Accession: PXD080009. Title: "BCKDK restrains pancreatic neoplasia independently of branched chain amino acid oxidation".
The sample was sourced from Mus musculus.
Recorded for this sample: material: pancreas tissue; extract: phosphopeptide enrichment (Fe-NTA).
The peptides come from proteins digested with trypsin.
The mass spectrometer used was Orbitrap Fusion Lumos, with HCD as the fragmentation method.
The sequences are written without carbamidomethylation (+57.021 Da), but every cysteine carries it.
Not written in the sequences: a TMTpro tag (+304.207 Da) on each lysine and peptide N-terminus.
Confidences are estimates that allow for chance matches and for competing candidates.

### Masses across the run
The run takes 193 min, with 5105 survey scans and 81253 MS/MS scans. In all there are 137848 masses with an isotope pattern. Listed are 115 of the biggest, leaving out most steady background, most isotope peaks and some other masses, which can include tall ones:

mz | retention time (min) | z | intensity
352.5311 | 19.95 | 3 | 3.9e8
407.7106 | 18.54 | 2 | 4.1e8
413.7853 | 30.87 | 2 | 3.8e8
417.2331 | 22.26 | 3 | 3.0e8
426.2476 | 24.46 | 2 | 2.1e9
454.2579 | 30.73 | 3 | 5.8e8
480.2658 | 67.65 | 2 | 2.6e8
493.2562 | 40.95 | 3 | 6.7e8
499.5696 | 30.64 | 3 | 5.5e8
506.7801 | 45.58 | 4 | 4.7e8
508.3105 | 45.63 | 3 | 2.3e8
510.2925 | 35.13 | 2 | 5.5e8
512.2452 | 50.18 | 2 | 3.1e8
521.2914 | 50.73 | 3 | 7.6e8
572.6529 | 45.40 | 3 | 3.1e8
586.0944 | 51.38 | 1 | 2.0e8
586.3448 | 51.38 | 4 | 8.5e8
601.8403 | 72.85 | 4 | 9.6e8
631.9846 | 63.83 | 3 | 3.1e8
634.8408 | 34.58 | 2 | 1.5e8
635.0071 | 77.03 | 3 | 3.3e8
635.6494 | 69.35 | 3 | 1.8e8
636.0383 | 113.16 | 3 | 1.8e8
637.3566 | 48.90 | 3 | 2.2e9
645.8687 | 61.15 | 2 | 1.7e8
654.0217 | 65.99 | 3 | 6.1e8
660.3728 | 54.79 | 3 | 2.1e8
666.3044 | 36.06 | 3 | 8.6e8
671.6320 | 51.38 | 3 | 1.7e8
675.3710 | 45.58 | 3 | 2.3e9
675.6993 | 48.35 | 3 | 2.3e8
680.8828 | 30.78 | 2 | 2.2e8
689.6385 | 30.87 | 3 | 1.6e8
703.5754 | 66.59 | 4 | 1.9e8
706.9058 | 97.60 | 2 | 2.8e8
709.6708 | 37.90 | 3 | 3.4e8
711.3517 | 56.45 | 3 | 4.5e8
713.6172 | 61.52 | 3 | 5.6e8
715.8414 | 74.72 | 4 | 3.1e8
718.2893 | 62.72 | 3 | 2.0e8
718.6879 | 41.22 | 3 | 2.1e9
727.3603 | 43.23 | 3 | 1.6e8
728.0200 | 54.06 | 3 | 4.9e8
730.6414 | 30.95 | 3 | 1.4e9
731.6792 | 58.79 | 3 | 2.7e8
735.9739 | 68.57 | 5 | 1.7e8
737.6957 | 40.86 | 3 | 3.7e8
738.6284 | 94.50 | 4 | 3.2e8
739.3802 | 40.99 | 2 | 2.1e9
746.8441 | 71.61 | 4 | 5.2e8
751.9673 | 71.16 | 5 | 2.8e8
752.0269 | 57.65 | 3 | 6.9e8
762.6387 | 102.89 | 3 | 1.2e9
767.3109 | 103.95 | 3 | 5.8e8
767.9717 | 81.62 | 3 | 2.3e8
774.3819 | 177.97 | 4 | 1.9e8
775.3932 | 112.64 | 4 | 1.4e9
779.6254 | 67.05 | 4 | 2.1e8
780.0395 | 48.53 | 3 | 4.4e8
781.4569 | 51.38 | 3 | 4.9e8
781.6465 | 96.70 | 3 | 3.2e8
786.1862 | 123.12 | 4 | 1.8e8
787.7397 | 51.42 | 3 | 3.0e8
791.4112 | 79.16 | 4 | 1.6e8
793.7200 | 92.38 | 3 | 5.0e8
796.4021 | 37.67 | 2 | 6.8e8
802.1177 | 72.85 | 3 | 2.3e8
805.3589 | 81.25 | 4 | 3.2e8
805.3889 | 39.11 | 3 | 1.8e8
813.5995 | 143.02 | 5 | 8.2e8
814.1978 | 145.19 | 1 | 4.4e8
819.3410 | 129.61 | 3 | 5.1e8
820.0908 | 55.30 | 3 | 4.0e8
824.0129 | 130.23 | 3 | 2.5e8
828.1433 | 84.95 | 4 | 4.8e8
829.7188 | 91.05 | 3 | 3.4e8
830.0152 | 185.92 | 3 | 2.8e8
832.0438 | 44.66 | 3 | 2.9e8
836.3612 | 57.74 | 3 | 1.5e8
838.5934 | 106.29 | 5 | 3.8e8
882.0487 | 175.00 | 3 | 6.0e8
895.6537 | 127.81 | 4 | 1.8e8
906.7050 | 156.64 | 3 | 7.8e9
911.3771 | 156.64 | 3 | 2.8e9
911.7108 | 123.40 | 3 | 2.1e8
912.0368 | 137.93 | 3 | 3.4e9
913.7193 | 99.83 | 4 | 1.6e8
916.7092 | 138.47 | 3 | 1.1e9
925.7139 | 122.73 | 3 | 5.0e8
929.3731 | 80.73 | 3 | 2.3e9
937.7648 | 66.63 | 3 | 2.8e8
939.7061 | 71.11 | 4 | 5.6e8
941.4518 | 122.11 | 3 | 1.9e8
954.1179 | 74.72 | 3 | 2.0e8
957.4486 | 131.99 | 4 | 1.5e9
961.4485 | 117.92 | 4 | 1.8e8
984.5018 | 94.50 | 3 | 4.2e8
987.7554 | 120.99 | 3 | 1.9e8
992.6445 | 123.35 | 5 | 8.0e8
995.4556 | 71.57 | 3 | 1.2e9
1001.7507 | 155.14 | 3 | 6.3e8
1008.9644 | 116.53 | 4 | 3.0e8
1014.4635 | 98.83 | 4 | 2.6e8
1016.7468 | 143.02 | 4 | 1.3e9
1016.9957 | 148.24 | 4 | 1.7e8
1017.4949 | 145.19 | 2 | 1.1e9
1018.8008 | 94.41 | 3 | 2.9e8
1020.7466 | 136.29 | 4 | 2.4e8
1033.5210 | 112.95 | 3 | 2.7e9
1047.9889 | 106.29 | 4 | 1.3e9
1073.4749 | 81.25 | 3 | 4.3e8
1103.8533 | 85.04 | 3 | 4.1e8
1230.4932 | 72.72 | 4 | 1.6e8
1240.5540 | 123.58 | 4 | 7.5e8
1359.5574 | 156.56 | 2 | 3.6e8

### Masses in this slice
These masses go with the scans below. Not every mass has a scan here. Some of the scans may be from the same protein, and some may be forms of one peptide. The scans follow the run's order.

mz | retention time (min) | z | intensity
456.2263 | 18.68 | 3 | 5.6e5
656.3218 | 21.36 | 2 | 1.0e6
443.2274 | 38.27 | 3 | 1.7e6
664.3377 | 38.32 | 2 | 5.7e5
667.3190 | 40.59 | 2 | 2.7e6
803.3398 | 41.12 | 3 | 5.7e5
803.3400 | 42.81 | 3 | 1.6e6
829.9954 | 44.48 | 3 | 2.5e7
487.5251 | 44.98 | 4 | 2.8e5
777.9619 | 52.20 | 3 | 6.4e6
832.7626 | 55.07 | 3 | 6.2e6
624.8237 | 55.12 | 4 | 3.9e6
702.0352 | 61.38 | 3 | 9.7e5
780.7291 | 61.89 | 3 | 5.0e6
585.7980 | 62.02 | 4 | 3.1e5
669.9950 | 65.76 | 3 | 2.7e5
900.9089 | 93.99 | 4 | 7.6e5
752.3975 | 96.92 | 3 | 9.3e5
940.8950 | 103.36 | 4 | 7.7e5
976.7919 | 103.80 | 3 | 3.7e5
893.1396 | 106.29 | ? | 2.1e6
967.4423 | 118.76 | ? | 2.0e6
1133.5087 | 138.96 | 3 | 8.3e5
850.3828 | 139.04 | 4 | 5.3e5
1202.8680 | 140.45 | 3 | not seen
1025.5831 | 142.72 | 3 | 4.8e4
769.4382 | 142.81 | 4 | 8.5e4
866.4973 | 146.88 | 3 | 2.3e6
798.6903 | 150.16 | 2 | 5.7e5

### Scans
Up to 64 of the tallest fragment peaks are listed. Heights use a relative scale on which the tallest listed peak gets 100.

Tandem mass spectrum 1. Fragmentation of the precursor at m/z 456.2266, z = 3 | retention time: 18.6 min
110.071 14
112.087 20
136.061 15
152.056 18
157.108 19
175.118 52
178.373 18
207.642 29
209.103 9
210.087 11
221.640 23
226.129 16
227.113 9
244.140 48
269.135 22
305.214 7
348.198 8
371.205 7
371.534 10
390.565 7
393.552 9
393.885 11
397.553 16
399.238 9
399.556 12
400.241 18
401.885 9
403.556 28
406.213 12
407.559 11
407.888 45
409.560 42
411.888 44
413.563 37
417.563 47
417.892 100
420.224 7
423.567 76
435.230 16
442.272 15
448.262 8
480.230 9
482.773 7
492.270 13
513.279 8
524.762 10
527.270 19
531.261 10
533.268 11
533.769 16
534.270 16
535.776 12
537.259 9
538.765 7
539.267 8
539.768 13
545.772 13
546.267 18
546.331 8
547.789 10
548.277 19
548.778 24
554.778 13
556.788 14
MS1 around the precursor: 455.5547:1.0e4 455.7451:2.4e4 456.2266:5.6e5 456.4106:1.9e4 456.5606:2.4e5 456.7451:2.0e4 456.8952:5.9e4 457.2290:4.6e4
Peaks accounted for: none made
Suggested sequence: no confident match

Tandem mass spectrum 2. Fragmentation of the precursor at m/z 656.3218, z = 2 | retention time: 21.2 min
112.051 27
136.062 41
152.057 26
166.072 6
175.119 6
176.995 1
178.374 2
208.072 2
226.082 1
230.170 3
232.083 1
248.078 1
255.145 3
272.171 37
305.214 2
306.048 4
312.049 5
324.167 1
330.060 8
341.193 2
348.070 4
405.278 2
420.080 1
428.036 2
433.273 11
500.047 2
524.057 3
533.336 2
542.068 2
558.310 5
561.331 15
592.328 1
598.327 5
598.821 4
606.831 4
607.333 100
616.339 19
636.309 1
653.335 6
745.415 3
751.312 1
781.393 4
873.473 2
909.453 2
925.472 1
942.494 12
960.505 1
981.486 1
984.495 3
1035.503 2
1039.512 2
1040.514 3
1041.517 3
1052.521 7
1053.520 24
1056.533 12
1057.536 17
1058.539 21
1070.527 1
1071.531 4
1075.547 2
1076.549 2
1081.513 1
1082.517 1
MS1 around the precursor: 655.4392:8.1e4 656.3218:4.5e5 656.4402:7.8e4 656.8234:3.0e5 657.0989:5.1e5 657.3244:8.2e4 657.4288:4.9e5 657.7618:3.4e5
Peaks accounted for: [(175.119, "y1"), (272.171, "y2"), (751.312, "y6"), (433.273, "b1"), (561.331, "b2"), (745.415, "b4"), (873.473, "b5"), (255.145, "y2-NH3"), (341.193, "y3-H3PO4"), (653.335, "y6-H3PO4"), (781.393, "y7-H3PO4"), (942.494, "b6-H3PO4"), (405.278, "a1"), (533.336, "a2"), (607.333, "parent-H3PO4^2"), (305.214, "tag ion")]
Suggested sequence: QQPSQS(ph)PR, probability 99%
Protein: Zinc phosphodiesterase ELAC protein 2 (Elac2, Q80Y81)

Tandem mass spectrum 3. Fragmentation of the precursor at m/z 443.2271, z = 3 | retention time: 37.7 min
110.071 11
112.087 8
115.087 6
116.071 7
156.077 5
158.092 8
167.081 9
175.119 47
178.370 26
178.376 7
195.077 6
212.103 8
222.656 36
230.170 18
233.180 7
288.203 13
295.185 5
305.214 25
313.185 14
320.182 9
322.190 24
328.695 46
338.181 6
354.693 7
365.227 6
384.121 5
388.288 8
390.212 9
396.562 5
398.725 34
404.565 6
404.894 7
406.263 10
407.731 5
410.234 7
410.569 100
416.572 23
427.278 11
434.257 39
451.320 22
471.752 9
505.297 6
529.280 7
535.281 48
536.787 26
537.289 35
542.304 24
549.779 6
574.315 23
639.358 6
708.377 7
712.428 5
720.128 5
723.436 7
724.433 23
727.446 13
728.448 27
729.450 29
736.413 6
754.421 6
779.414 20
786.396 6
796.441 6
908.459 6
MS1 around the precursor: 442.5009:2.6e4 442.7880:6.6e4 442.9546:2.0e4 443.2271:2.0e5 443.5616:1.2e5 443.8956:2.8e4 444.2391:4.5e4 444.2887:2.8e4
Peaks accounted for: [(175.119, "y1"), (288.203, "y2"), (222.656, "y3^2"), (328.695, "y5^2"), (434.257, "b1"), (505.297, "b2"), (158.092, "y1-NH3"), (427.278, "y3-NH3"), (542.304, "y4-NH3"), (639.358, "y5-NH3"), (320.182, "y5-NH3^2"), (796.441, "y7-H3PO4"), (398.725, "y7-H3PO4^2"), (574.315, "b3-H3PO4"), (786.396, "b5-H3PO4"), (471.752, "b6-H3PO4^2"), (406.263, "a1"), (410.569, "parent-H3PO4^3"), (112.087, "imm(R-NH3)"), (305.214, "tag ion")]
Suggested sequence: EAS(ph)PDRIR, probability 95%
Protein: N-acetylglucosamine-1-phosphotransferase subunits alpha/beta (Gnptab, Q69ZN6)

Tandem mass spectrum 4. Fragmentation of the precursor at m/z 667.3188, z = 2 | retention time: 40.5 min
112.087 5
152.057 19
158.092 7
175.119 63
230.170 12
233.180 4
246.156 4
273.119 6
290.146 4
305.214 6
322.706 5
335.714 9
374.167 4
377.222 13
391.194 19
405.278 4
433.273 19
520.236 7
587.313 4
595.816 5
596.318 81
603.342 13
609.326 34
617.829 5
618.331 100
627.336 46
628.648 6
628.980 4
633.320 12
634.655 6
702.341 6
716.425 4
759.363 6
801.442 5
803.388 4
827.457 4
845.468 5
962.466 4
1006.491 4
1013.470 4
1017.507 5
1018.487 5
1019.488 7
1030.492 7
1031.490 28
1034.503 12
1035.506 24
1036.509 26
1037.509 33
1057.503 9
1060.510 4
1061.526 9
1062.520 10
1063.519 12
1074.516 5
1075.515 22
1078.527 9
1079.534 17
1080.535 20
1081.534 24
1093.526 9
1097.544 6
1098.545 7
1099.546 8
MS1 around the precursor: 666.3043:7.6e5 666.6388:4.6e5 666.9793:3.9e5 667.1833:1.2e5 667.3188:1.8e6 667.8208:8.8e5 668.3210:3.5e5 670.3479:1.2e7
Peaks accounted for: [(175.119, "y1"), (290.146, "y2"), (391.194, "y3"), (520.236, "y4"), (633.320, "y5"), (433.273, "b1"), (158.092, "y1-NH3"), (273.119, "y2-NH3"), (374.167, "y3-NH3"), (702.341, "y6-H3PO4"), (803.388, "y7-H3PO4"), (603.342, "b3-H3PO4"), (716.425, "b4-H3PO4"), (845.468, "b5-H3PO4"), (405.278, "a1"), (618.331, "parent-H3PO4^2"), (112.087, "imm(R-NH3)"), (305.214, "tag ion")]
Suggested sequence: QTS(ph)IETDR, probability 90%; or QT(ph)SIETDR, probability 5%
The doubt is over which residue is modified.
Protein: Rab5 GDP/GTP exchange factor (Rabgef1, Q9JM13)

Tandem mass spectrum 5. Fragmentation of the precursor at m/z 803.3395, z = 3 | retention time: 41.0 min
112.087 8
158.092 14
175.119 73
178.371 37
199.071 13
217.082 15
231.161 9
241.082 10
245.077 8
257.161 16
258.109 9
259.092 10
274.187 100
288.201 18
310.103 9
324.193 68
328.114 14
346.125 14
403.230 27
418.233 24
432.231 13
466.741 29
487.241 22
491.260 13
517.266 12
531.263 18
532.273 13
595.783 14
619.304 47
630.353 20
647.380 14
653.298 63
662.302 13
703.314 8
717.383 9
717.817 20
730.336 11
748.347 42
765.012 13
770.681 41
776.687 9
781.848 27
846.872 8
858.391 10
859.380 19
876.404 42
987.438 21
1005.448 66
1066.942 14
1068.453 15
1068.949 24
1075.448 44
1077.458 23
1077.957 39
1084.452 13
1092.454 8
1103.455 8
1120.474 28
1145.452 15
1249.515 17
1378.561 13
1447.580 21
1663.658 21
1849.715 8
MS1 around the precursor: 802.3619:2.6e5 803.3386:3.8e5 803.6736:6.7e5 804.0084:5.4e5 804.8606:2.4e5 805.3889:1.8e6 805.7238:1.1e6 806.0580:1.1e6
Peaks accounted for: [(175.119, "y1"), (274.187, "y2"), (403.230, "y3"), (532.273, "y4"), (619.304, "y5"), (748.347, "y6"), (876.404, "y7"), (1005.448, "y8"), (1120.474, "y9"), (1249.515, "y10"), (1378.561, "y11"), (231.161, "b1^2"), (647.380, "b3"), (324.193, "b3^2"), (432.231, "b5^2"), (158.092, "y1-NH3"), (257.161, "y2-NH3"), (730.336, "y6-H2O"), (858.391, "y7-H2O"), (859.380, "y7-NH3"), (987.438, "y8-H2O"), (1103.455, "y9-NH3"), (1447.580, "y12-H3PO4"), (1663.658, "y14-H3PO4"), (1849.715, "y16-H3PO4"), (630.353, "b3-NH3"), (717.383, "b4-NH3"), (466.741, "b6-H3PO4^2"), (531.263, "b7-H3PO4^2"), (595.783, "b8-H3PO4^2"), (653.298, "b9-H3PO4^2"), (717.817, "b10-H3PO4^2"), (781.848, "b11-H3PO4^2"), (1068.453, "b16-H3PO4^2"), (770.681, "parent-H3PO4^3"), (199.071, "int SE-H2O"), (217.082, "int SE"), (241.082, "int EE-H2O"), (245.077, "int ED"), (258.109, "int EQ"), (259.092, "int EE"), (328.114, "int ESE-H2O"), (346.125, "int ESE"), (112.087, "imm(R-NH3)"), (1068.949, "b16-H3PO4^2 13C")]
Suggested sequence: RADSES(ph)EEDEQESEEVR, probability 99%
Protein: Splicing factor C9orf78 homolog (Q3TQI7)

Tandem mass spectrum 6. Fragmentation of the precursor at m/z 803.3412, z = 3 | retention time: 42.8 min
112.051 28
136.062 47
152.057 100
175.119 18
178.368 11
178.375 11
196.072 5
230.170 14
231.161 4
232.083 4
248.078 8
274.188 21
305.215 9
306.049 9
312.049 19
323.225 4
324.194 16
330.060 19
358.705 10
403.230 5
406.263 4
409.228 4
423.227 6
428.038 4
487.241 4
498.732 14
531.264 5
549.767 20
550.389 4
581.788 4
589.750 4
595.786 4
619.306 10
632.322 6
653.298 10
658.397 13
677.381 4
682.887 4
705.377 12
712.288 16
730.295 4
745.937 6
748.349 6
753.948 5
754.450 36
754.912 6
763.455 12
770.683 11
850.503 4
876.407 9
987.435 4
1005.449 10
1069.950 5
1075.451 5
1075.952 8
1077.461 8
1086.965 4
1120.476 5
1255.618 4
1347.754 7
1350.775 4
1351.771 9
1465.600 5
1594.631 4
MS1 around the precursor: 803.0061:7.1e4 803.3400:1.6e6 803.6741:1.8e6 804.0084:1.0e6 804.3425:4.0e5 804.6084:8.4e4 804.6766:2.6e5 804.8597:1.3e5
The same precursor as scan 5, but 2 min later. A modification may sit on another residue here, which would move the fragments between the two sites. Shared peaks include scan 5's y1, y2, y3, y5, y6, y7, y8 and y9.
Peaks accounted for: [(175.119, "y1"), (274.188, "y2"), (403.230, "y3"), (619.306, "y5"), (748.349, "y6"), (876.407, "y7"), (1005.449, "y8"), (1120.476, "y9"), (1465.600, "y12"), (1594.631, "y13"), (231.161, "b1^2"), (324.194, "b3^2"), (987.435, "y8-H2O"), (358.705, "b4-H3PO4^2"), (423.227, "b5-H3PO4^2"), (531.264, "b7-H3PO4^2"), (595.786, "b8-H3PO4^2"), (653.298, "b9-H3PO4^2"), (770.683, "parent-H3PO4^3"), (305.215, "tag ion")]
Suggested sequence: RADS(ph)ESEEDEQESEEVR, probability 99%
Protein: Splicing factor C9orf78 homolog (Q3TQI7)

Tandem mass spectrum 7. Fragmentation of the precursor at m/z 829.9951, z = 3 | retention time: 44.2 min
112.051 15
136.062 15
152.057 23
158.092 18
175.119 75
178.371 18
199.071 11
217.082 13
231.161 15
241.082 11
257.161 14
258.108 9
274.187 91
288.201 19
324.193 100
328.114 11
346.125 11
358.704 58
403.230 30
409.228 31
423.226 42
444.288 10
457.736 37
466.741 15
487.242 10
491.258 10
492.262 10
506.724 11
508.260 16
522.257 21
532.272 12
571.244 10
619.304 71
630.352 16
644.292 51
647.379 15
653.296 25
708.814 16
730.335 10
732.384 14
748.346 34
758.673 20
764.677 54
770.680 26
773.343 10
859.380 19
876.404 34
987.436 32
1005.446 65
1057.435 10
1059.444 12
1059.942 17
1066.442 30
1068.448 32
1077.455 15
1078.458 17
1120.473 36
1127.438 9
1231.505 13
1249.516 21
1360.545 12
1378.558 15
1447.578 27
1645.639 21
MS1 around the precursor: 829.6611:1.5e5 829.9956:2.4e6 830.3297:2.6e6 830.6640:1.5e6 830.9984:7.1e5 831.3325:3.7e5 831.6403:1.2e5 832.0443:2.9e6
Against scan 6, the neutral mass is about 79.96 Da heavier. Shared peaks include scan 6's y1, y2, y3, y5, y6, y7, y8 and y9.
Peaks accounted for: [(175.119, "y1"), (274.187, "y2"), (403.230, "y3"), (532.272, "y4"), (619.304, "y5"), (748.346, "y6"), (876.404, "y7"), (1005.446, "y8"), (1120.473, "y9"), (1249.516, "y10"), (1378.558, "y11"), (231.161, "b1^2"), (647.379, "b3"), (324.193, "b3^2"), (158.092, "y1-NH3"), (257.161, "y2-NH3"), (730.335, "y6-H2O"), (859.380, "y7-NH3"), (987.436, "y8-H2O"), (1231.505, "y10-H2O"), (1360.545, "y11-H2O"), (1447.578, "y12-H3PO4"), (630.352, "b3-NH3"), (358.704, "b4-H3PO4^2"), (423.226, "b5-H3PO4^2"), (506.724, "b6-H3PO4^2"), (571.244, "b7-H3PO4^2"), (199.071, "int ES-H2O"), (217.082, "int ES"), (258.108, "int EQ"), (328.114, "int ESE-H2O"), (346.125, "int ESE")]
Suggested sequence: RADS(ph)ES(ph)EEDEQESEEVR, probability 99%
Protein: Splicing factor C9orf78 homolog (Q3TQI7)

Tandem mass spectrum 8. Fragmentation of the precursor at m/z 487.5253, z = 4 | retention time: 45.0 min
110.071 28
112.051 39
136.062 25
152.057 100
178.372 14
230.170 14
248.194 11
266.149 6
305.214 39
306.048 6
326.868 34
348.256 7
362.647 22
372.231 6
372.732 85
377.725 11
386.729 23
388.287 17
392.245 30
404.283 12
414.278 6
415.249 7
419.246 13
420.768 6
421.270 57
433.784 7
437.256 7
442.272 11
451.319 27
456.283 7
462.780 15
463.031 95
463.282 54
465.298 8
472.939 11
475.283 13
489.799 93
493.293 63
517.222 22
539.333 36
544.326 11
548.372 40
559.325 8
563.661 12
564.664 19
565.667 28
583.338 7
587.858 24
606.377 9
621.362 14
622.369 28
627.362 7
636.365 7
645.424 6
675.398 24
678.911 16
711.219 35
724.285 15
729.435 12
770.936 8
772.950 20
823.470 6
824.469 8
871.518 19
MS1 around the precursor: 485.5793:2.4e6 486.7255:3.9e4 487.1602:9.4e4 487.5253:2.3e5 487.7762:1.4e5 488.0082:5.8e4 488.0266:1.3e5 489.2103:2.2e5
Peaks accounted for: [(451.319, "y1"), (548.372, "y2"), (421.270, "y4^2"), (489.799, "y5^2"), (326.868, "y5^3"), (539.333, "y6^2"), (587.858, "y7^2"), (392.245, "b1"), (493.293, "b2"), (606.377, "b3"), (622.369, "y8-H3PO4^2"), (678.911, "y9-H3PO4^2"), (729.435, "y10-H3PO4^2"), (475.283, "b2-H2O"), (675.398, "b4-H3PO4"), (871.518, "b6-H3PO4"), (465.298, "a2"), (463.031, "parent-H3PO4^4"), (110.071, "imm(H)"), (305.214, "tag ion"), (463.282, "parent-H3PO4^4 13C")]
Suggested sequence: STIS(ph)PVHHRPK, probability 99%
Protein: PDZ domain-containing protein MAGIX (Magix, Q4KL35)

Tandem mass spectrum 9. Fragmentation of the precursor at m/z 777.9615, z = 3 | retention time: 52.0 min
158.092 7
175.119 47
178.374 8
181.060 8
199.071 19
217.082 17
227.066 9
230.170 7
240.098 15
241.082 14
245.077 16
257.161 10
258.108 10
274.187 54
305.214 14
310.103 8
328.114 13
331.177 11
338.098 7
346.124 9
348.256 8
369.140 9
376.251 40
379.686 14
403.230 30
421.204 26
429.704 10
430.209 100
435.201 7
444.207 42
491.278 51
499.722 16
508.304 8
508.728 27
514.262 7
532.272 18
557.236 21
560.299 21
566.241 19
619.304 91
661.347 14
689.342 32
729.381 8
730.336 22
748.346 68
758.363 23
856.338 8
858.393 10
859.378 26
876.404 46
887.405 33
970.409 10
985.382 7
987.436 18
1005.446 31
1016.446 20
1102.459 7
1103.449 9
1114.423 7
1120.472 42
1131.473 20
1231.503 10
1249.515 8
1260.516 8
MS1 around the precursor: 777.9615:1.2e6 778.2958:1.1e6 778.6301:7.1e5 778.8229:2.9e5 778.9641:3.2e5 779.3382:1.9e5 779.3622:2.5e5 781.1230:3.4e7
Against scan 5, the neutral mass is about 76.13 Da lighter. Shared peaks include that scan's y3, y4, y5, y6, y7, y8, y9 and y10.
Peaks accounted for: [(175.119, "y1"), (274.187, "y2"), (403.230, "y3"), (532.272, "y4"), (619.304, "y5"), (748.346, "y6"), (876.404, "y7"), (1005.446, "y8"), (1120.472, "y9"), (1249.515, "y10"), (376.251, "b1"), (491.278, "b2"), (158.092, "y1-NH3"), (257.161, "y2-NH3"), (514.262, "y4-H2O"), (730.336, "y6-H2O"), (858.393, "y7-H2O"), (859.378, "y7-NH3"), (429.704, "y7-H2O^2"), (987.436, "y8-H2O"), (1102.459, "y9-H2O"), (1103.449, "y9-NH3"), (1231.503, "y10-H2O"), (560.299, "b3-H3PO4"), (689.342, "b4-H3PO4"), (856.338, "b5-H3PO4"), (985.382, "b6-H3PO4"), (1114.423, "b7-H3PO4"), (348.256, "a1"), (199.071, "int ES-H2O"), (217.082, "int ES"), (227.066, "int ED-H2O"), (240.098, "int EQ-H2O"), (245.077, "int ED"), (258.108, "int EQ"), (328.114, "int ESE-H2O"), (346.124, "int ESE"), (305.214, "tag ion")]
Suggested sequence: ADS(ph)ES(ph)EEDEQESEEVR, probability 99%
Protein: Splicing factor C9orf78 homolog (Q3TQI7)

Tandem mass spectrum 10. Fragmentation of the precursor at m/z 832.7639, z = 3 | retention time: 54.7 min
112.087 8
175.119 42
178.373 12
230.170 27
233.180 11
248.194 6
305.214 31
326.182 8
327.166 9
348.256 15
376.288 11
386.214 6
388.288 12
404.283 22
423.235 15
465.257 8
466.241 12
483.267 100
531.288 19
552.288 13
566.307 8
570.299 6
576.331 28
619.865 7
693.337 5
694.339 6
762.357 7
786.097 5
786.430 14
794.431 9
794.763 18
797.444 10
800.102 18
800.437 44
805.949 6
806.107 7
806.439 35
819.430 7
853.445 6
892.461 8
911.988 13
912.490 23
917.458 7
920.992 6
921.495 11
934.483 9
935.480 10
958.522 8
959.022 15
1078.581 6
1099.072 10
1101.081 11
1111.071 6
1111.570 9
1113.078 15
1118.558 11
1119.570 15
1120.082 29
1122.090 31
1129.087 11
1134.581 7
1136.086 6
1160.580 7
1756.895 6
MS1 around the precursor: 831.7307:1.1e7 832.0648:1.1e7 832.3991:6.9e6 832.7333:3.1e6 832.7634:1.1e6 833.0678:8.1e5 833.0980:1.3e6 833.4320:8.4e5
Peaks accounted for: [(175.119, "y1"), (386.214, "y3"), (483.267, "y4"), (404.283, "b1"), (576.331, "b3"), (619.865, "b6^2"), (465.257, "y4-H2O"), (466.241, "y4-NH3"), (552.288, "y5-H3PO4"), (934.483, "y8-H3PO4"), (1160.580, "y10-H3PO4"), (911.988, "y13-H3PO4^2"), (958.522, "b12-H3PO4^2"), (376.288, "a1"), (800.102, "parent-H3PO4^3"), (112.087, "imm(R-NH3)"), (305.214, "tag ion"), (800.437, "parent-H3PO4^3 13C"), (912.490, "y13-H3PO4^2 13C"), (935.480, "y8-H3PO4 13C"), (959.022, "b12-H3PO4^2 13C")]
Suggested sequence: VGDTEKPEPERS(ph)PPNR, probability 95%; or VGDT(ph)EKPEPERSPPNR, probability 5%
The doubt is over which residue is modified.
Protein: Splicing factor C9orf78 homolog (Q3TQI7)

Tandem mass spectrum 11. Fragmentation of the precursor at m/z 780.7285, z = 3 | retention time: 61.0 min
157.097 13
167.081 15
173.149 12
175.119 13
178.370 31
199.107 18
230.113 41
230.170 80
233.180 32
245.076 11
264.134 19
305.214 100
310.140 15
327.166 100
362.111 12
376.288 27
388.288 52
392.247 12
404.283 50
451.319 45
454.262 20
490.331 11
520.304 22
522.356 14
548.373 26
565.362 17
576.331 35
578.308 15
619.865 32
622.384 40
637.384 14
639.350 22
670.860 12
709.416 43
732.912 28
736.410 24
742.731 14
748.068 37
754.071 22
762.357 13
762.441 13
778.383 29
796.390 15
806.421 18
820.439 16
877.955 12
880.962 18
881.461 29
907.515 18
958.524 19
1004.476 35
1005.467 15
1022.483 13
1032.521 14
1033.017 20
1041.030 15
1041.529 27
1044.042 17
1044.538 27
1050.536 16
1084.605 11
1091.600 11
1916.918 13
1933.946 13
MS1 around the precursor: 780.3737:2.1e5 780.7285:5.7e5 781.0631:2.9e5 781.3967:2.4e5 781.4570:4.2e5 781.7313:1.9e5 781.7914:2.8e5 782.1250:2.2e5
Against scan 10, this peptide measures about 156.11 Da lighter. Shared peaks include that scan's b1, b3 and b6^2. Shifted by that mass: scan 10's y3 to 230.113 (y2 here), y4 to 327.166 (y3 here).
Peaks accounted for: [(230.113, "y2"), (327.166, "y3"), (404.283, "b1"), (576.331, "b3"), (806.421, "b5"), (619.865, "b6^2"), (732.912, "b8^2"), (310.140, "y3-NH3"), (778.383, "y7-H3PO4"), (1004.476, "y9-H3PO4"), (958.524, "b12-H3PO4^2"), (376.288, "a1"), (748.068, "parent-H3PO4^3"), (362.111, "int S(ph)PP"), (305.214, "tag ion")]
Suggested sequence: VGDTEKPEPERS(ph)PPN, probability 98%
Protein: Splicing factor C9orf78 homolog (Q3TQI7)

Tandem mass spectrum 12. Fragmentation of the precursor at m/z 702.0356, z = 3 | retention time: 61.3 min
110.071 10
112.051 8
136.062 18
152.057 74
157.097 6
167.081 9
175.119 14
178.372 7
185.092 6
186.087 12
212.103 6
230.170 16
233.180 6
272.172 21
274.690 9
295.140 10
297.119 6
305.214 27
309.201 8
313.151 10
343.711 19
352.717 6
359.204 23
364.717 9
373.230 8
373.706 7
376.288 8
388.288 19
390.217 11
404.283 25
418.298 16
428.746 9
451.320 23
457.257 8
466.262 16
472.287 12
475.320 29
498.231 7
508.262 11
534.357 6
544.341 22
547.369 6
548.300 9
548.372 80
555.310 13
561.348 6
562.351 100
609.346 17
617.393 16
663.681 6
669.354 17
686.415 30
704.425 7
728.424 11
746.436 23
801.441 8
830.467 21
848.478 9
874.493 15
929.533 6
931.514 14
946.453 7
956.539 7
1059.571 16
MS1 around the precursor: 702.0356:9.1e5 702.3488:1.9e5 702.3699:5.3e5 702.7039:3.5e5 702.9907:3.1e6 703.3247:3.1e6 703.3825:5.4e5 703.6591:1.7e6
Peaks accounted for: [(451.320, "y1"), (548.372, "y2"), (274.690, "y2^2"), (946.453, "y6"), (404.283, "b1"), (475.320, "b2"), (562.351, "b3"), (746.436, "b5"), (874.493, "b6"), (931.514, "b7"), (1059.571, "b8"), (617.393, "y3-H3PO4"), (309.201, "y3-H3PO4^2"), (704.425, "y4-H3PO4"), (352.717, "y4-H3PO4^2"), (848.478, "y6-H3PO4"), (544.341, "b3-H2O"), (728.424, "b5-H2O"), (376.288, "a1"), (534.357, "a3"), (157.097, "int VG"), (167.081, "int SP-H2O"), (185.092, "int SP"), (186.087, "int QG"), (295.140, "int PSQ-H2O"), (313.151, "int PSQ"), (498.231, "int PSQGQ"), (305.214, "tag ion")]
Suggested sequence: VASPSQGQVGSSS(ph)PK, probability 98%
Protein: Plakophilin-4 (Pkp4, Q68FH0)

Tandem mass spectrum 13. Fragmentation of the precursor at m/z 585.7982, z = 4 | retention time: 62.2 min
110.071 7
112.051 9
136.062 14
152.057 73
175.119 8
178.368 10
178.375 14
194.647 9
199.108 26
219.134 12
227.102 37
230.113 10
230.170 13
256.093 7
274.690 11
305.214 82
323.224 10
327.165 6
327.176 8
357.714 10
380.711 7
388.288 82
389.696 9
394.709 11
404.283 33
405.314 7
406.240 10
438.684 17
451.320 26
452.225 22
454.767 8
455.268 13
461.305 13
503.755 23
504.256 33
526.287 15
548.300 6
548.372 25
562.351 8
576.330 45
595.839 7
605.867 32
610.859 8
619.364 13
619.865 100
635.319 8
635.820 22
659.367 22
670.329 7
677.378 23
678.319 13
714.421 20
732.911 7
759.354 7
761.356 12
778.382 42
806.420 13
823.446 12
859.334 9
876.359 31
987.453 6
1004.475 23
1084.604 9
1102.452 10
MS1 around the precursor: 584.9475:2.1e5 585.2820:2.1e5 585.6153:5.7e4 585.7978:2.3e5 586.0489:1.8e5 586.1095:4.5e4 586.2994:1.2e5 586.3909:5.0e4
The same neutral mass as scan 11, at another charge. The peaks in common include scan 11's b1, b3, b5, b6^2, b8^2, y2 and y3.
Peaks accounted for: [(230.113, "y2"), (327.165, "y3"), (876.359, "y7"), (438.684, "y7^2"), (1102.452, "y9"), (404.283, "b1"), (461.305, "b2"), (576.330, "b3"), (677.378, "b4"), (806.420, "b5"), (619.865, "b6^2"), (732.911, "b8^2"), (778.382, "y7-H3PO4"), (859.334, "y7-NH3"), (389.696, "y7-H3PO4^2"), (1004.475, "y9-H3PO4"), (659.367, "b4-H2O"), (610.859, "b6-H2O^2"), (305.214, "tag ion")]
Suggested sequence: VGDTEKPEPERS(ph)PPN, probability 99%
Protein: Splicing factor C9orf78 homolog (Q3TQI7)

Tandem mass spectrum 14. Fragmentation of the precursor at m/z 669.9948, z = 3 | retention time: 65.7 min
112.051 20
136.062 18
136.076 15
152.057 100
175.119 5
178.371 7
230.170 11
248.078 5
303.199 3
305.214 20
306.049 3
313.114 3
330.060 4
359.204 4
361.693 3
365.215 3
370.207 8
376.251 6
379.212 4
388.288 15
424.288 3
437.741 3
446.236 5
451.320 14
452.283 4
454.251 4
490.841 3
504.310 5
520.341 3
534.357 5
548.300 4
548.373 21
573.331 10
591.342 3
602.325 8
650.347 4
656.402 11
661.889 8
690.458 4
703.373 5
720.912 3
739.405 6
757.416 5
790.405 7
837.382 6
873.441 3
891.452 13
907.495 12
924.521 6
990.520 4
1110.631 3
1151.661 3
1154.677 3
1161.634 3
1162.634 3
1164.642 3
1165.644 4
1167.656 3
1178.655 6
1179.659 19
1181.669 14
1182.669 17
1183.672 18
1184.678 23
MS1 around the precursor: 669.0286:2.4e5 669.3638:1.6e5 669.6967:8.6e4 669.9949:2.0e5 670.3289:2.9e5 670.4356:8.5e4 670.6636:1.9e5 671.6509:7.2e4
Peaks accounted for: [(175.119, "y1"), (359.204, "y3"), (446.236, "y4"), (602.325, "y6"), (703.373, "y7"), (790.405, "y8"), (891.452, "y9"), (990.520, "y10"), (376.251, "b1"), (504.310, "b2"), (873.441, "y9-H2O"), (573.331, "b3-H3PO4"), (757.416, "b5-H3PO4"), (837.382, "b5-H2O"), (136.076, "imm(Y)"), (305.214, "tag ion")]
Suggested sequence: AQS(ph)PSYVTSTGVSPSR, probability 70%; or AQSPS(ph)YVTSTGVSPSR, probability 30%
The doubt is over which residue is modified.
Protein: Plakophilin-4 (Pkp4, Q68FH0)

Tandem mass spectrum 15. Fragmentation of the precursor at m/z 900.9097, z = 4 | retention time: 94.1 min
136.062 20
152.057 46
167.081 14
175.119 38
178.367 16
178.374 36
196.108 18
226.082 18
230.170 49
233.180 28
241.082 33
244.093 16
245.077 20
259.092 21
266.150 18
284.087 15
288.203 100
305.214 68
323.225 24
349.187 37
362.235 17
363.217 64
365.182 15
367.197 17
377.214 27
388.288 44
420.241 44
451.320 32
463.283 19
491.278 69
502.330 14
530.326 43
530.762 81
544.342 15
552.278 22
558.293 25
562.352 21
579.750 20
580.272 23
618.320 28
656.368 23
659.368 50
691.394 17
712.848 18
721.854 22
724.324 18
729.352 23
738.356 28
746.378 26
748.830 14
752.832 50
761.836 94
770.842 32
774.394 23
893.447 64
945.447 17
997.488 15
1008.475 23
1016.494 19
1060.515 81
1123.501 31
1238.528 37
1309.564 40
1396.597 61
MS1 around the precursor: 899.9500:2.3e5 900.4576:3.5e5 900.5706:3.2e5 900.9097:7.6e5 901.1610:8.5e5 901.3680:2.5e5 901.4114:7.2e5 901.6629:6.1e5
Peaks accounted for: [(175.119, "y1"), (288.203, "y2"), (618.320, "y5"), (746.378, "y6"), (893.447, "y7"), (1008.475, "y8"), (1123.501, "y9"), (1238.528, "y10"), (1309.564, "y11"), (1396.597, "y12"), (580.272, "b2"), (724.324, "b4"), (579.750, "b7^2"), (770.842, "b11^2"), (729.352, "y6-NH3"), (365.182, "y6-NH3^2"), (1060.515, "b7-H3PO4"), (530.762, "b7-H3PO4^2"), (721.854, "b11-H3PO4^2"), (761.836, "b11-H2O^2"), (997.488, "b17-H3PO4^2"), (552.278, "a2"), (266.150, "int PPA"), (367.197, "int TPPA"), (305.214, "tag ion")]
Suggested sequence: CDGSPRT(ph)PPSTPPATANLSADDDFQNTDLR, probability 80%; or CDGS(ph)PRTPPSTPPATANLSADDDFQNTDLR, probability 20%
The doubt is over which residue is modified.
Protein: Deoxynucleoside triphosphate triphosphohydrolase SAMHD1 (Samhd1, Q60710)

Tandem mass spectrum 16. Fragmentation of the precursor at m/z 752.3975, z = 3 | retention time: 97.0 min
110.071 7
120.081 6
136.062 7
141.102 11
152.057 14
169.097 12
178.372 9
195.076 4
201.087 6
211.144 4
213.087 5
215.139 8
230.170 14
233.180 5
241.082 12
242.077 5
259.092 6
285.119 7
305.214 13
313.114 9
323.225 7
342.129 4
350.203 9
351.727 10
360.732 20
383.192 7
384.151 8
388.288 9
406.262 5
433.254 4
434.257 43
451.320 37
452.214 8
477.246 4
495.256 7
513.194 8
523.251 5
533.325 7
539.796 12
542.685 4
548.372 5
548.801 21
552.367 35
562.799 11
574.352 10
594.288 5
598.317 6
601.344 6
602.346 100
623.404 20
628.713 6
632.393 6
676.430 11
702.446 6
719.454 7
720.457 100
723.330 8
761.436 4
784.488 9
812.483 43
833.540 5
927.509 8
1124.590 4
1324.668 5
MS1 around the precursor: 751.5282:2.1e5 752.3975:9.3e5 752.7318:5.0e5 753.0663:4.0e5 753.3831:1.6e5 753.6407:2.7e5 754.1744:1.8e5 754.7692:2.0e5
Peaks accounted for: [(451.320, "y1"), (552.367, "y2"), (623.404, "y3"), (720.457, "y4"), (360.732, "y4^2"), (833.540, "y5"), (434.257, "b1"), (602.346, "b3"), (812.483, "b5"), (702.446, "y4-H2O"), (351.727, "y4-H2O^2"), (406.262, "a1"), (574.352, "a3"), (784.488, "a5"), (141.102, "int PA-CO"), (169.097, "int PA"), (201.087, "int AE"), (211.144, "int PL"), (305.214, "tag ion")]
Suggested sequence: EPAPLNGS(ph)AAELPATK with an M+1 precursor, probability 90%
Protein: Paralemmin-1 (Palm, Q9Z0P4)

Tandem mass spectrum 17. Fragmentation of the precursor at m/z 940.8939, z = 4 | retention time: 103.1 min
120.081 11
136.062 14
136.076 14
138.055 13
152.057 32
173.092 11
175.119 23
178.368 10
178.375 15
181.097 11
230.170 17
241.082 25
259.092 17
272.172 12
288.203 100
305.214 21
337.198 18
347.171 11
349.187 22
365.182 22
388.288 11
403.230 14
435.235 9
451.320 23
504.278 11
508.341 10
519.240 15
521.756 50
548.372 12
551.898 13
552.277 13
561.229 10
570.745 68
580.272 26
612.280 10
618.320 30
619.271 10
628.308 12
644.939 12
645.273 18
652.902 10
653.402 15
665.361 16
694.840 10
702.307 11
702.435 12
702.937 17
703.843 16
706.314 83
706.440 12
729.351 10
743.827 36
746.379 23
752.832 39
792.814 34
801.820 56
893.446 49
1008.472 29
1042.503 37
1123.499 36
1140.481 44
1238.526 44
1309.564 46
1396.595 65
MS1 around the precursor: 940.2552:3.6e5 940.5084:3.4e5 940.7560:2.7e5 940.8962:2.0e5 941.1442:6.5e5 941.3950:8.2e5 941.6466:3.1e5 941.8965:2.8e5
Peaks accounted for: [(175.119, "y1"), (288.203, "y2"), (403.230, "y3"), (504.278, "y4"), (618.320, "y5"), (746.379, "y6"), (893.446, "y7"), (1008.472, "y8"), (1123.499, "y9"), (1238.526, "y10"), (1309.564, "y11"), (1396.595, "y12"), (580.272, "b2"), (729.351, "y6-NH3"), (365.182, "y6-NH3^2"), (706.314, "b4-H3PO4"), (1140.481, "b7-H3PO4"), (570.745, "b7-H3PO4^2"), (801.820, "b11-H3PO4^2"), (552.277, "a2"), (173.092, "int AT"), (120.081, "imm(F)"), (305.214, "tag ion")]
Suggested sequence: CDGS(ph)PRT(ph)PPST(ph)PPATANLSADDDFQNTDLR, probability 70%; or CDGS(ph)PRT(ph)PPS(ph)TPPATANLSADDDFQNTDLR, probability 30%
The doubt is over which residue is modified.
Protein: Deoxynucleoside triphosphate triphosphohydrolase SAMHD1 (Samhd1, Q60710)

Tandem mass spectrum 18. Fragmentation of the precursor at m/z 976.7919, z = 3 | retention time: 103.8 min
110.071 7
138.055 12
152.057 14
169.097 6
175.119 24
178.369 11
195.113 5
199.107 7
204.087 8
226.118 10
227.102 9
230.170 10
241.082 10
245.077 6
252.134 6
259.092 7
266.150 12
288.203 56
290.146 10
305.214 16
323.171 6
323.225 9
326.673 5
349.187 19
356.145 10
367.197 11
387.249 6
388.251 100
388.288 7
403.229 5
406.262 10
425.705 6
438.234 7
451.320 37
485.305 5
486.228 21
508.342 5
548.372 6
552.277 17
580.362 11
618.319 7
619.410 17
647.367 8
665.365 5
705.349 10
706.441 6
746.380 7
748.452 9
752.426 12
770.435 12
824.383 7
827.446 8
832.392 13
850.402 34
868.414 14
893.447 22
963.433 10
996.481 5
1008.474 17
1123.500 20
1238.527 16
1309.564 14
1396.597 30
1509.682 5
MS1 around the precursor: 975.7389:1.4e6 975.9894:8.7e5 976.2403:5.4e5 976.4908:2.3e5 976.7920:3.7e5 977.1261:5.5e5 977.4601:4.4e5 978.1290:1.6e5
Peaks accounted for: [(175.119, "y1"), (288.203, "y2"), (403.229, "y3"), (618.319, "y5"), (746.380, "y6"), (893.447, "y7"), (1008.474, "y8"), (1123.500, "y9"), (1238.527, "y10"), (1309.564, "y11"), (1396.597, "y12"), (1509.682, "y13"), (486.228, "b1"), (868.414, "b5"), (485.305, "b2-H3PO4"), (770.435, "b5-H3PO4"), (850.402, "b5-H2O"), (266.150, "int PPA"), (367.197, "int TPPA"), (438.234, "int PPATA"), (552.277, "int PPATAN"), (305.214, "tag ion")]
Suggested sequence: T(ph)PPSTPPATANLSADDDFQNTDLR, probability 90%
Protein: Deoxynucleoside triphosphate triphosphohydrolase SAMHD1 (Samhd1, Q60710)

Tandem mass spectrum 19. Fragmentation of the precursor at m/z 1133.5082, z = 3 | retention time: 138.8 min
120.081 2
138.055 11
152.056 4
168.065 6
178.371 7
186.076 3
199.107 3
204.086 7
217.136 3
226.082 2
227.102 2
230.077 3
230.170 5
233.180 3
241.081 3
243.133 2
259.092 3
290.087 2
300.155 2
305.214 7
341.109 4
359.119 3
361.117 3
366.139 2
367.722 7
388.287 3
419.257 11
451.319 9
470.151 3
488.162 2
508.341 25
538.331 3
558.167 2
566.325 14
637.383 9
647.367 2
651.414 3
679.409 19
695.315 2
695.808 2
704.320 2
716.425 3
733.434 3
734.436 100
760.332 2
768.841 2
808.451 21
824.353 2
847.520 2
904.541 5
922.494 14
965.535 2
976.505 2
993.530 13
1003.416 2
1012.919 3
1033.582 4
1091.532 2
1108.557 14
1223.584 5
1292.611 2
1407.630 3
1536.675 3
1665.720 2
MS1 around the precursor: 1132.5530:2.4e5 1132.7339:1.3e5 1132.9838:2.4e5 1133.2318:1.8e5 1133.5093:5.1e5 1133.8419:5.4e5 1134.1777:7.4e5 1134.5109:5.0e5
Peaks accounted for: [(451.319, "y1"), (508.341, "y2"), (637.383, "y3"), (734.436, "y4"), (367.722, "y4^2"), (847.520, "y5"), (904.541, "y6"), (1033.582, "y7"), (419.257, "b1"), (566.325, "b2"), (679.409, "b3"), (808.451, "b4"), (922.494, "b5"), (993.530, "b6"), (1108.557, "b7"), (1223.584, "b8"), (716.425, "y4-H2O"), (976.505, "b6-NH3"), (1091.532, "b7-NH3"), (1292.611, "b9-H3PO4"), (1407.630, "b10-H3PO4"), (1536.675, "b11-H3PO4"), (1665.720, "b12-H3PO4"), (538.331, "a2"), (651.414, "a3"), (965.535, "a6"), (199.107, "int PE-CO"), (227.102, "int PE"), (230.077, "int ND"), (241.081, "int EE-H2O"), (243.133, "int LE"), (259.092, "int EE"), (300.155, "int IEG"), (341.109, "int END-H2O"), (359.119, "int END"), (361.117, "int NDM"), (488.162, "int EEND"), (120.081, "imm(F)"), (305.214, "tag ion")]
Suggested sequence: NFLENADDS(ph)DEEENDMIEGIPEGK, probability 99%
Protein: Striatin-3 (Strn3, Q9ERG2)

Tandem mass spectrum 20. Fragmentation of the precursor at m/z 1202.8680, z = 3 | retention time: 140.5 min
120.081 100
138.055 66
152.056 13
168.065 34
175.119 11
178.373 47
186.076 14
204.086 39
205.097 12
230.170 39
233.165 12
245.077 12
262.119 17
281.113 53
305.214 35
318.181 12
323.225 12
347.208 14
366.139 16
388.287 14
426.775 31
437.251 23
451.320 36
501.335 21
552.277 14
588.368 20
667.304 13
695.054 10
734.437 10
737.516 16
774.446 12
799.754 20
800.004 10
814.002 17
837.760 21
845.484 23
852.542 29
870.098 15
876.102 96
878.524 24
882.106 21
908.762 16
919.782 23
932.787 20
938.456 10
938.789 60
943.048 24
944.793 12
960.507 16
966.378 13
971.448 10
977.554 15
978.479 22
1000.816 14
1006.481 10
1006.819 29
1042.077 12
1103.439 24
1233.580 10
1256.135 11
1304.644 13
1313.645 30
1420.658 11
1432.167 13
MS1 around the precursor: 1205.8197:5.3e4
Peaks accounted for: none made
Suggested sequence: unidentified

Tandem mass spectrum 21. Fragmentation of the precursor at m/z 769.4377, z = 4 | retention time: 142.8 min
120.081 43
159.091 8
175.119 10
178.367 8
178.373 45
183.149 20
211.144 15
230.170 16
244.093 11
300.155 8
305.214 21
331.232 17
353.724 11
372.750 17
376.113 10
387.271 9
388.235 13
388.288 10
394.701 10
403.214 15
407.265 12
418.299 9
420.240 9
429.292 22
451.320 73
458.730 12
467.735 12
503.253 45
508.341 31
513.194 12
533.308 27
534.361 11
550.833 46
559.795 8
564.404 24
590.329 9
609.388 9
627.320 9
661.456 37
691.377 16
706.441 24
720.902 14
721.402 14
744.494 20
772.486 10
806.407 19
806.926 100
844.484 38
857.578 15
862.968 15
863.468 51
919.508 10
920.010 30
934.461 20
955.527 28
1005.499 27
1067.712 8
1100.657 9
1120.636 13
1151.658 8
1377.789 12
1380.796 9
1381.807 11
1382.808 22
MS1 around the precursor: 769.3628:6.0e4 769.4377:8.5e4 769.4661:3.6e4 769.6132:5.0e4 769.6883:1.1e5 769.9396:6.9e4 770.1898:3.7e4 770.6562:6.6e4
Peaks accounted for: [(451.320, "y1"), (564.404, "y2"), (661.456, "y3"), (331.232, "y3^2"), (420.240, "b1"), (1100.657, "b4"), (550.833, "b4^2"), (720.902, "b7^2"), (806.926, "b9^2"), (863.468, "b10^2"), (920.010, "b11^2"), (955.527, "b12^2"), (744.494, "y4-H3PO4"), (372.750, "y4-H3PO4^2"), (857.578, "y5-H3PO4"), (429.292, "y5-H3PO4^2"), (1067.712, "y7-H3PO4"), (534.361, "y7-H3PO4^2"), (183.149, "int PL-CO"), (211.144, "int PL"), (244.093, "int QD"), (513.194, "int PQDGD"), (120.081, "imm(F)"), (305.214, "tag ion"), (721.402, "b7^2 13C")]
Suggested sequence: DFTKPQDGDIIAPLIT(ph)PLK, probability 99%
Protein: Deoxynucleoside triphosphate triphosphohydrolase SAMHD1 (Samhd1, Q60710)

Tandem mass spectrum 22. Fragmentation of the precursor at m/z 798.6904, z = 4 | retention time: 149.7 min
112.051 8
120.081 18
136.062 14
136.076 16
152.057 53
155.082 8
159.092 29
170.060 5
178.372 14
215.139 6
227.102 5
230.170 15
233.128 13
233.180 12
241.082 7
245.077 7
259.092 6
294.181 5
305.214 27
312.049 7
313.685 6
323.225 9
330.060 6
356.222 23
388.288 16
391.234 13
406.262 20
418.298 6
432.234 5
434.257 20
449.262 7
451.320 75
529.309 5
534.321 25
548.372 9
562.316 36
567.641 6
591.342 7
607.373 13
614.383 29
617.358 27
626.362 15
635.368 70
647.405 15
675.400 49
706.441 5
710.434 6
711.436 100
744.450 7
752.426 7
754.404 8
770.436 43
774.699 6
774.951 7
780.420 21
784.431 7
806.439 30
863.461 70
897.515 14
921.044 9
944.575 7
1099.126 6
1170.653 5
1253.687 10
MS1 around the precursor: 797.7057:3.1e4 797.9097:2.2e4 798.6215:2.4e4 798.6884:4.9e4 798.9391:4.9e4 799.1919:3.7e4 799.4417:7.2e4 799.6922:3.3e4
Peaks accounted for: [(451.320, "y1"), (614.383, "y2"), (711.436, "y3"), (356.222, "y3^2"), (897.515, "y4"), (449.262, "y4^2"), (921.044, "y10^2"), (434.257, "b1"), (562.316, "b2"), (675.400, "b3"), (806.439, "b4"), (863.461, "b5"), (1170.653, "b8"), (1253.687, "b9-H3PO4"), (1099.126, "b15-H3PO4^2"), (406.262, "a1"), (534.321, "a2"), (647.405, "a3"), (155.082, "int GP"), (617.358, "int KDS-H2O"), (635.368, "int KDS"), (944.575, "int PVKDSL"), (136.076, "imm(Y)"), (159.092, "imm(W)"), (305.214, "tag ion")]
Suggested sequence: EQIMGPPIT(ph)PVKDSLWPYK, probability 90%; or EQIMGPPITPVKDS(ph)LWPYK, probability 10%
The doubt is over which residue is modified.
Protein: Deoxynucleoside triphosphate triphosphohydrolase SAMHD1 (Samhd1, Q60710)

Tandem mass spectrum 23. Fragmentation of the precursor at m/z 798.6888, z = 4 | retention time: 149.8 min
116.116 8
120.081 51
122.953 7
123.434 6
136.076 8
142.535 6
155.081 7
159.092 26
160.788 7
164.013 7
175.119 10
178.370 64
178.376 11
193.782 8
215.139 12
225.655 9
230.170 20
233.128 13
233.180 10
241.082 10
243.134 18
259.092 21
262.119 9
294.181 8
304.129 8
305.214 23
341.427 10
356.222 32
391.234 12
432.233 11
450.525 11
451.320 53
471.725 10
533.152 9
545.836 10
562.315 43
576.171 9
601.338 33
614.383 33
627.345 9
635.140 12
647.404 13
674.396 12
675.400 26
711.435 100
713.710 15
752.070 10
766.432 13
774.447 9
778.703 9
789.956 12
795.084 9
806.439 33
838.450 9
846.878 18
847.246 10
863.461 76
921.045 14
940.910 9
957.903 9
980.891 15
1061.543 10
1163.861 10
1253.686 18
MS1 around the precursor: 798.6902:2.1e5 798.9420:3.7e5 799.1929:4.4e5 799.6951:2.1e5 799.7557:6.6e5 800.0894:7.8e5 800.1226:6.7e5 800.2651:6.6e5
Same precursor as scan 22 and at about the same time. Shared peaks include scan 22's b3, b4, b5, y1, y2, y3, y3^2 and y10^2.
Peaks accounted for: [(451.320, "y1"), (614.383, "y2"), (711.435, "y3"), (356.222, "y3^2"), (921.045, "y10^2"), (562.315, "b2"), (675.400, "b3"), (806.439, "b4"), (863.461, "b5"), (1253.686, "b9-H3PO4"), (647.404, "a3"), (155.081, "int GP"), (136.076, "imm(Y)"), (159.092, "imm(W)"), (305.214, "tag ion")]
Suggested sequence: EQIMGPPIT(ph)PVKDSLWPYK, probability 90%
Protein: Deoxynucleoside triphosphate triphosphohydrolase SAMHD1 (Samhd1, Q60710)

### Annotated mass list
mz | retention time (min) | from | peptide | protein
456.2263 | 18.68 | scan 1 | unlabelled | -
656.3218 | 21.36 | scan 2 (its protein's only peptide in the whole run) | QQPSQS(ph)PR | Elac2 (rests on one peptide)
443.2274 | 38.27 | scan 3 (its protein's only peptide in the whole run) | EAS(ph)PDRIR | Gnptab (rests on one peptide)
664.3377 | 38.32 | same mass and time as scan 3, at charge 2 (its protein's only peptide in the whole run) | EAS(ph)PDRIR | Gnptab (rests on one peptide)
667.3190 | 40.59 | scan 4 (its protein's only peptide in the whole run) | QTS(ph)IETDR (site uncertain) | Rabgef1 (rests on one peptide)
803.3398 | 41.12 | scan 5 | RADSES(ph)EEDEQESEEVR | Splicing factor C9orf78 homolog (Q3TQI7)
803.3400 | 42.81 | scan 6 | RADS(ph)ESEEDEQESEEVR | Splicing factor C9orf78 homolog (Q3TQI7)
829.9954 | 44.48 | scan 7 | RADS(ph)ES(ph)EEDEQESEEVR | Splicing factor C9orf78 homolog (Q3TQI7)
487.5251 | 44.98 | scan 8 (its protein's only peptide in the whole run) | STIS(ph)PVHHRPK | Magix (rests on one peptide)
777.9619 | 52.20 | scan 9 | ADS(ph)ES(ph)EEDEQESEEVR | Splicing factor C9orf78 homolog (Q3TQI7)
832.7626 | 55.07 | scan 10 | VGDTEKPEPERS(ph)PPNR (site uncertain) | Splicing factor C9orf78 homolog (Q3TQI7)
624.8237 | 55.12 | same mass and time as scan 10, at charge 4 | VGDTEKPEPERS(ph)PPNR (site uncertain) | Splicing factor C9orf78 homolog (Q3TQI7)
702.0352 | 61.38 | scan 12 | VASPSQGQVGSSS(ph)PK | Pkp4
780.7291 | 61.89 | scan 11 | VGDTEKPEPERS(ph)PPN | Splicing factor C9orf78 homolog (Q3TQI7)
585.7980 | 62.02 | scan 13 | VGDTEKPEPERS(ph)PPN | Splicing factor C9orf78 homolog (Q3TQI7)
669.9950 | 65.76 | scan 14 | AQS(ph)PSYVTSTGVSPSR (site uncertain) | Pkp4
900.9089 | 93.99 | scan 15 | CDGSPRT(ph)PPSTPPATANLSADDDFQNTDLR (site uncertain) | Samhd1
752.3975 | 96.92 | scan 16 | EPAPLNGS(ph)AAELPATK with an M+1 precursor | Palm
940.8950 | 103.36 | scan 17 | CDGS(ph)PRT(ph)PPST(ph)PPATANLSADDDFQNTDLR (site uncertain) | Samhd1
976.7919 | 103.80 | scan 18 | T(ph)PPSTPPATANLSADDDFQNTDLR | Samhd1
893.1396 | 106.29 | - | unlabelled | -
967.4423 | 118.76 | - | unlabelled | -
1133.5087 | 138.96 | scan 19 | NFLENADDS(ph)DEEENDMIEGIPEGK | Strn3
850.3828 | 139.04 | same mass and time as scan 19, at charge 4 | NFLENADDS(ph)DEEENDMIEGIPEGK | Strn3
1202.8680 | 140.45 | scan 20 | unlabelled | -
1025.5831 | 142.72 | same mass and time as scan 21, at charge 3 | DFTKPQDGDIIAPLIT(ph)PLK | Samhd1
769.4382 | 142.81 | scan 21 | DFTKPQDGDIIAPLIT(ph)PLK | Samhd1
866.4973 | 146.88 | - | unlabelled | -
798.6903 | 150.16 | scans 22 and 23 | EQIMGPPIT(ph)PVKDSLWPYK (site uncertain) | Samhd1

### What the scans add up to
- Scans 5, 6, 7, 9, 10, 11 and 13: 4 peptides of Splicing factor C9orf78 homolog (Q3TQI7). These scans cover residues 12-28 and 250-265 of its 289 residues.
- Scans 12 and 14: 2 peptides of Plakophilin-4 (Pkp4, Q68FH0). These scans cover residues 218-233 and 324-338 of its 1190 residues.
- Scans 15, 17, 18, 21, 22 and 23: 4 peptides of Deoxynucleoside triphosphate triphosphohydrolase SAMHD1 (Samhd1, Q60710). These scans cover residues 46-75, 302-320 and 619-637 of its 658 residues.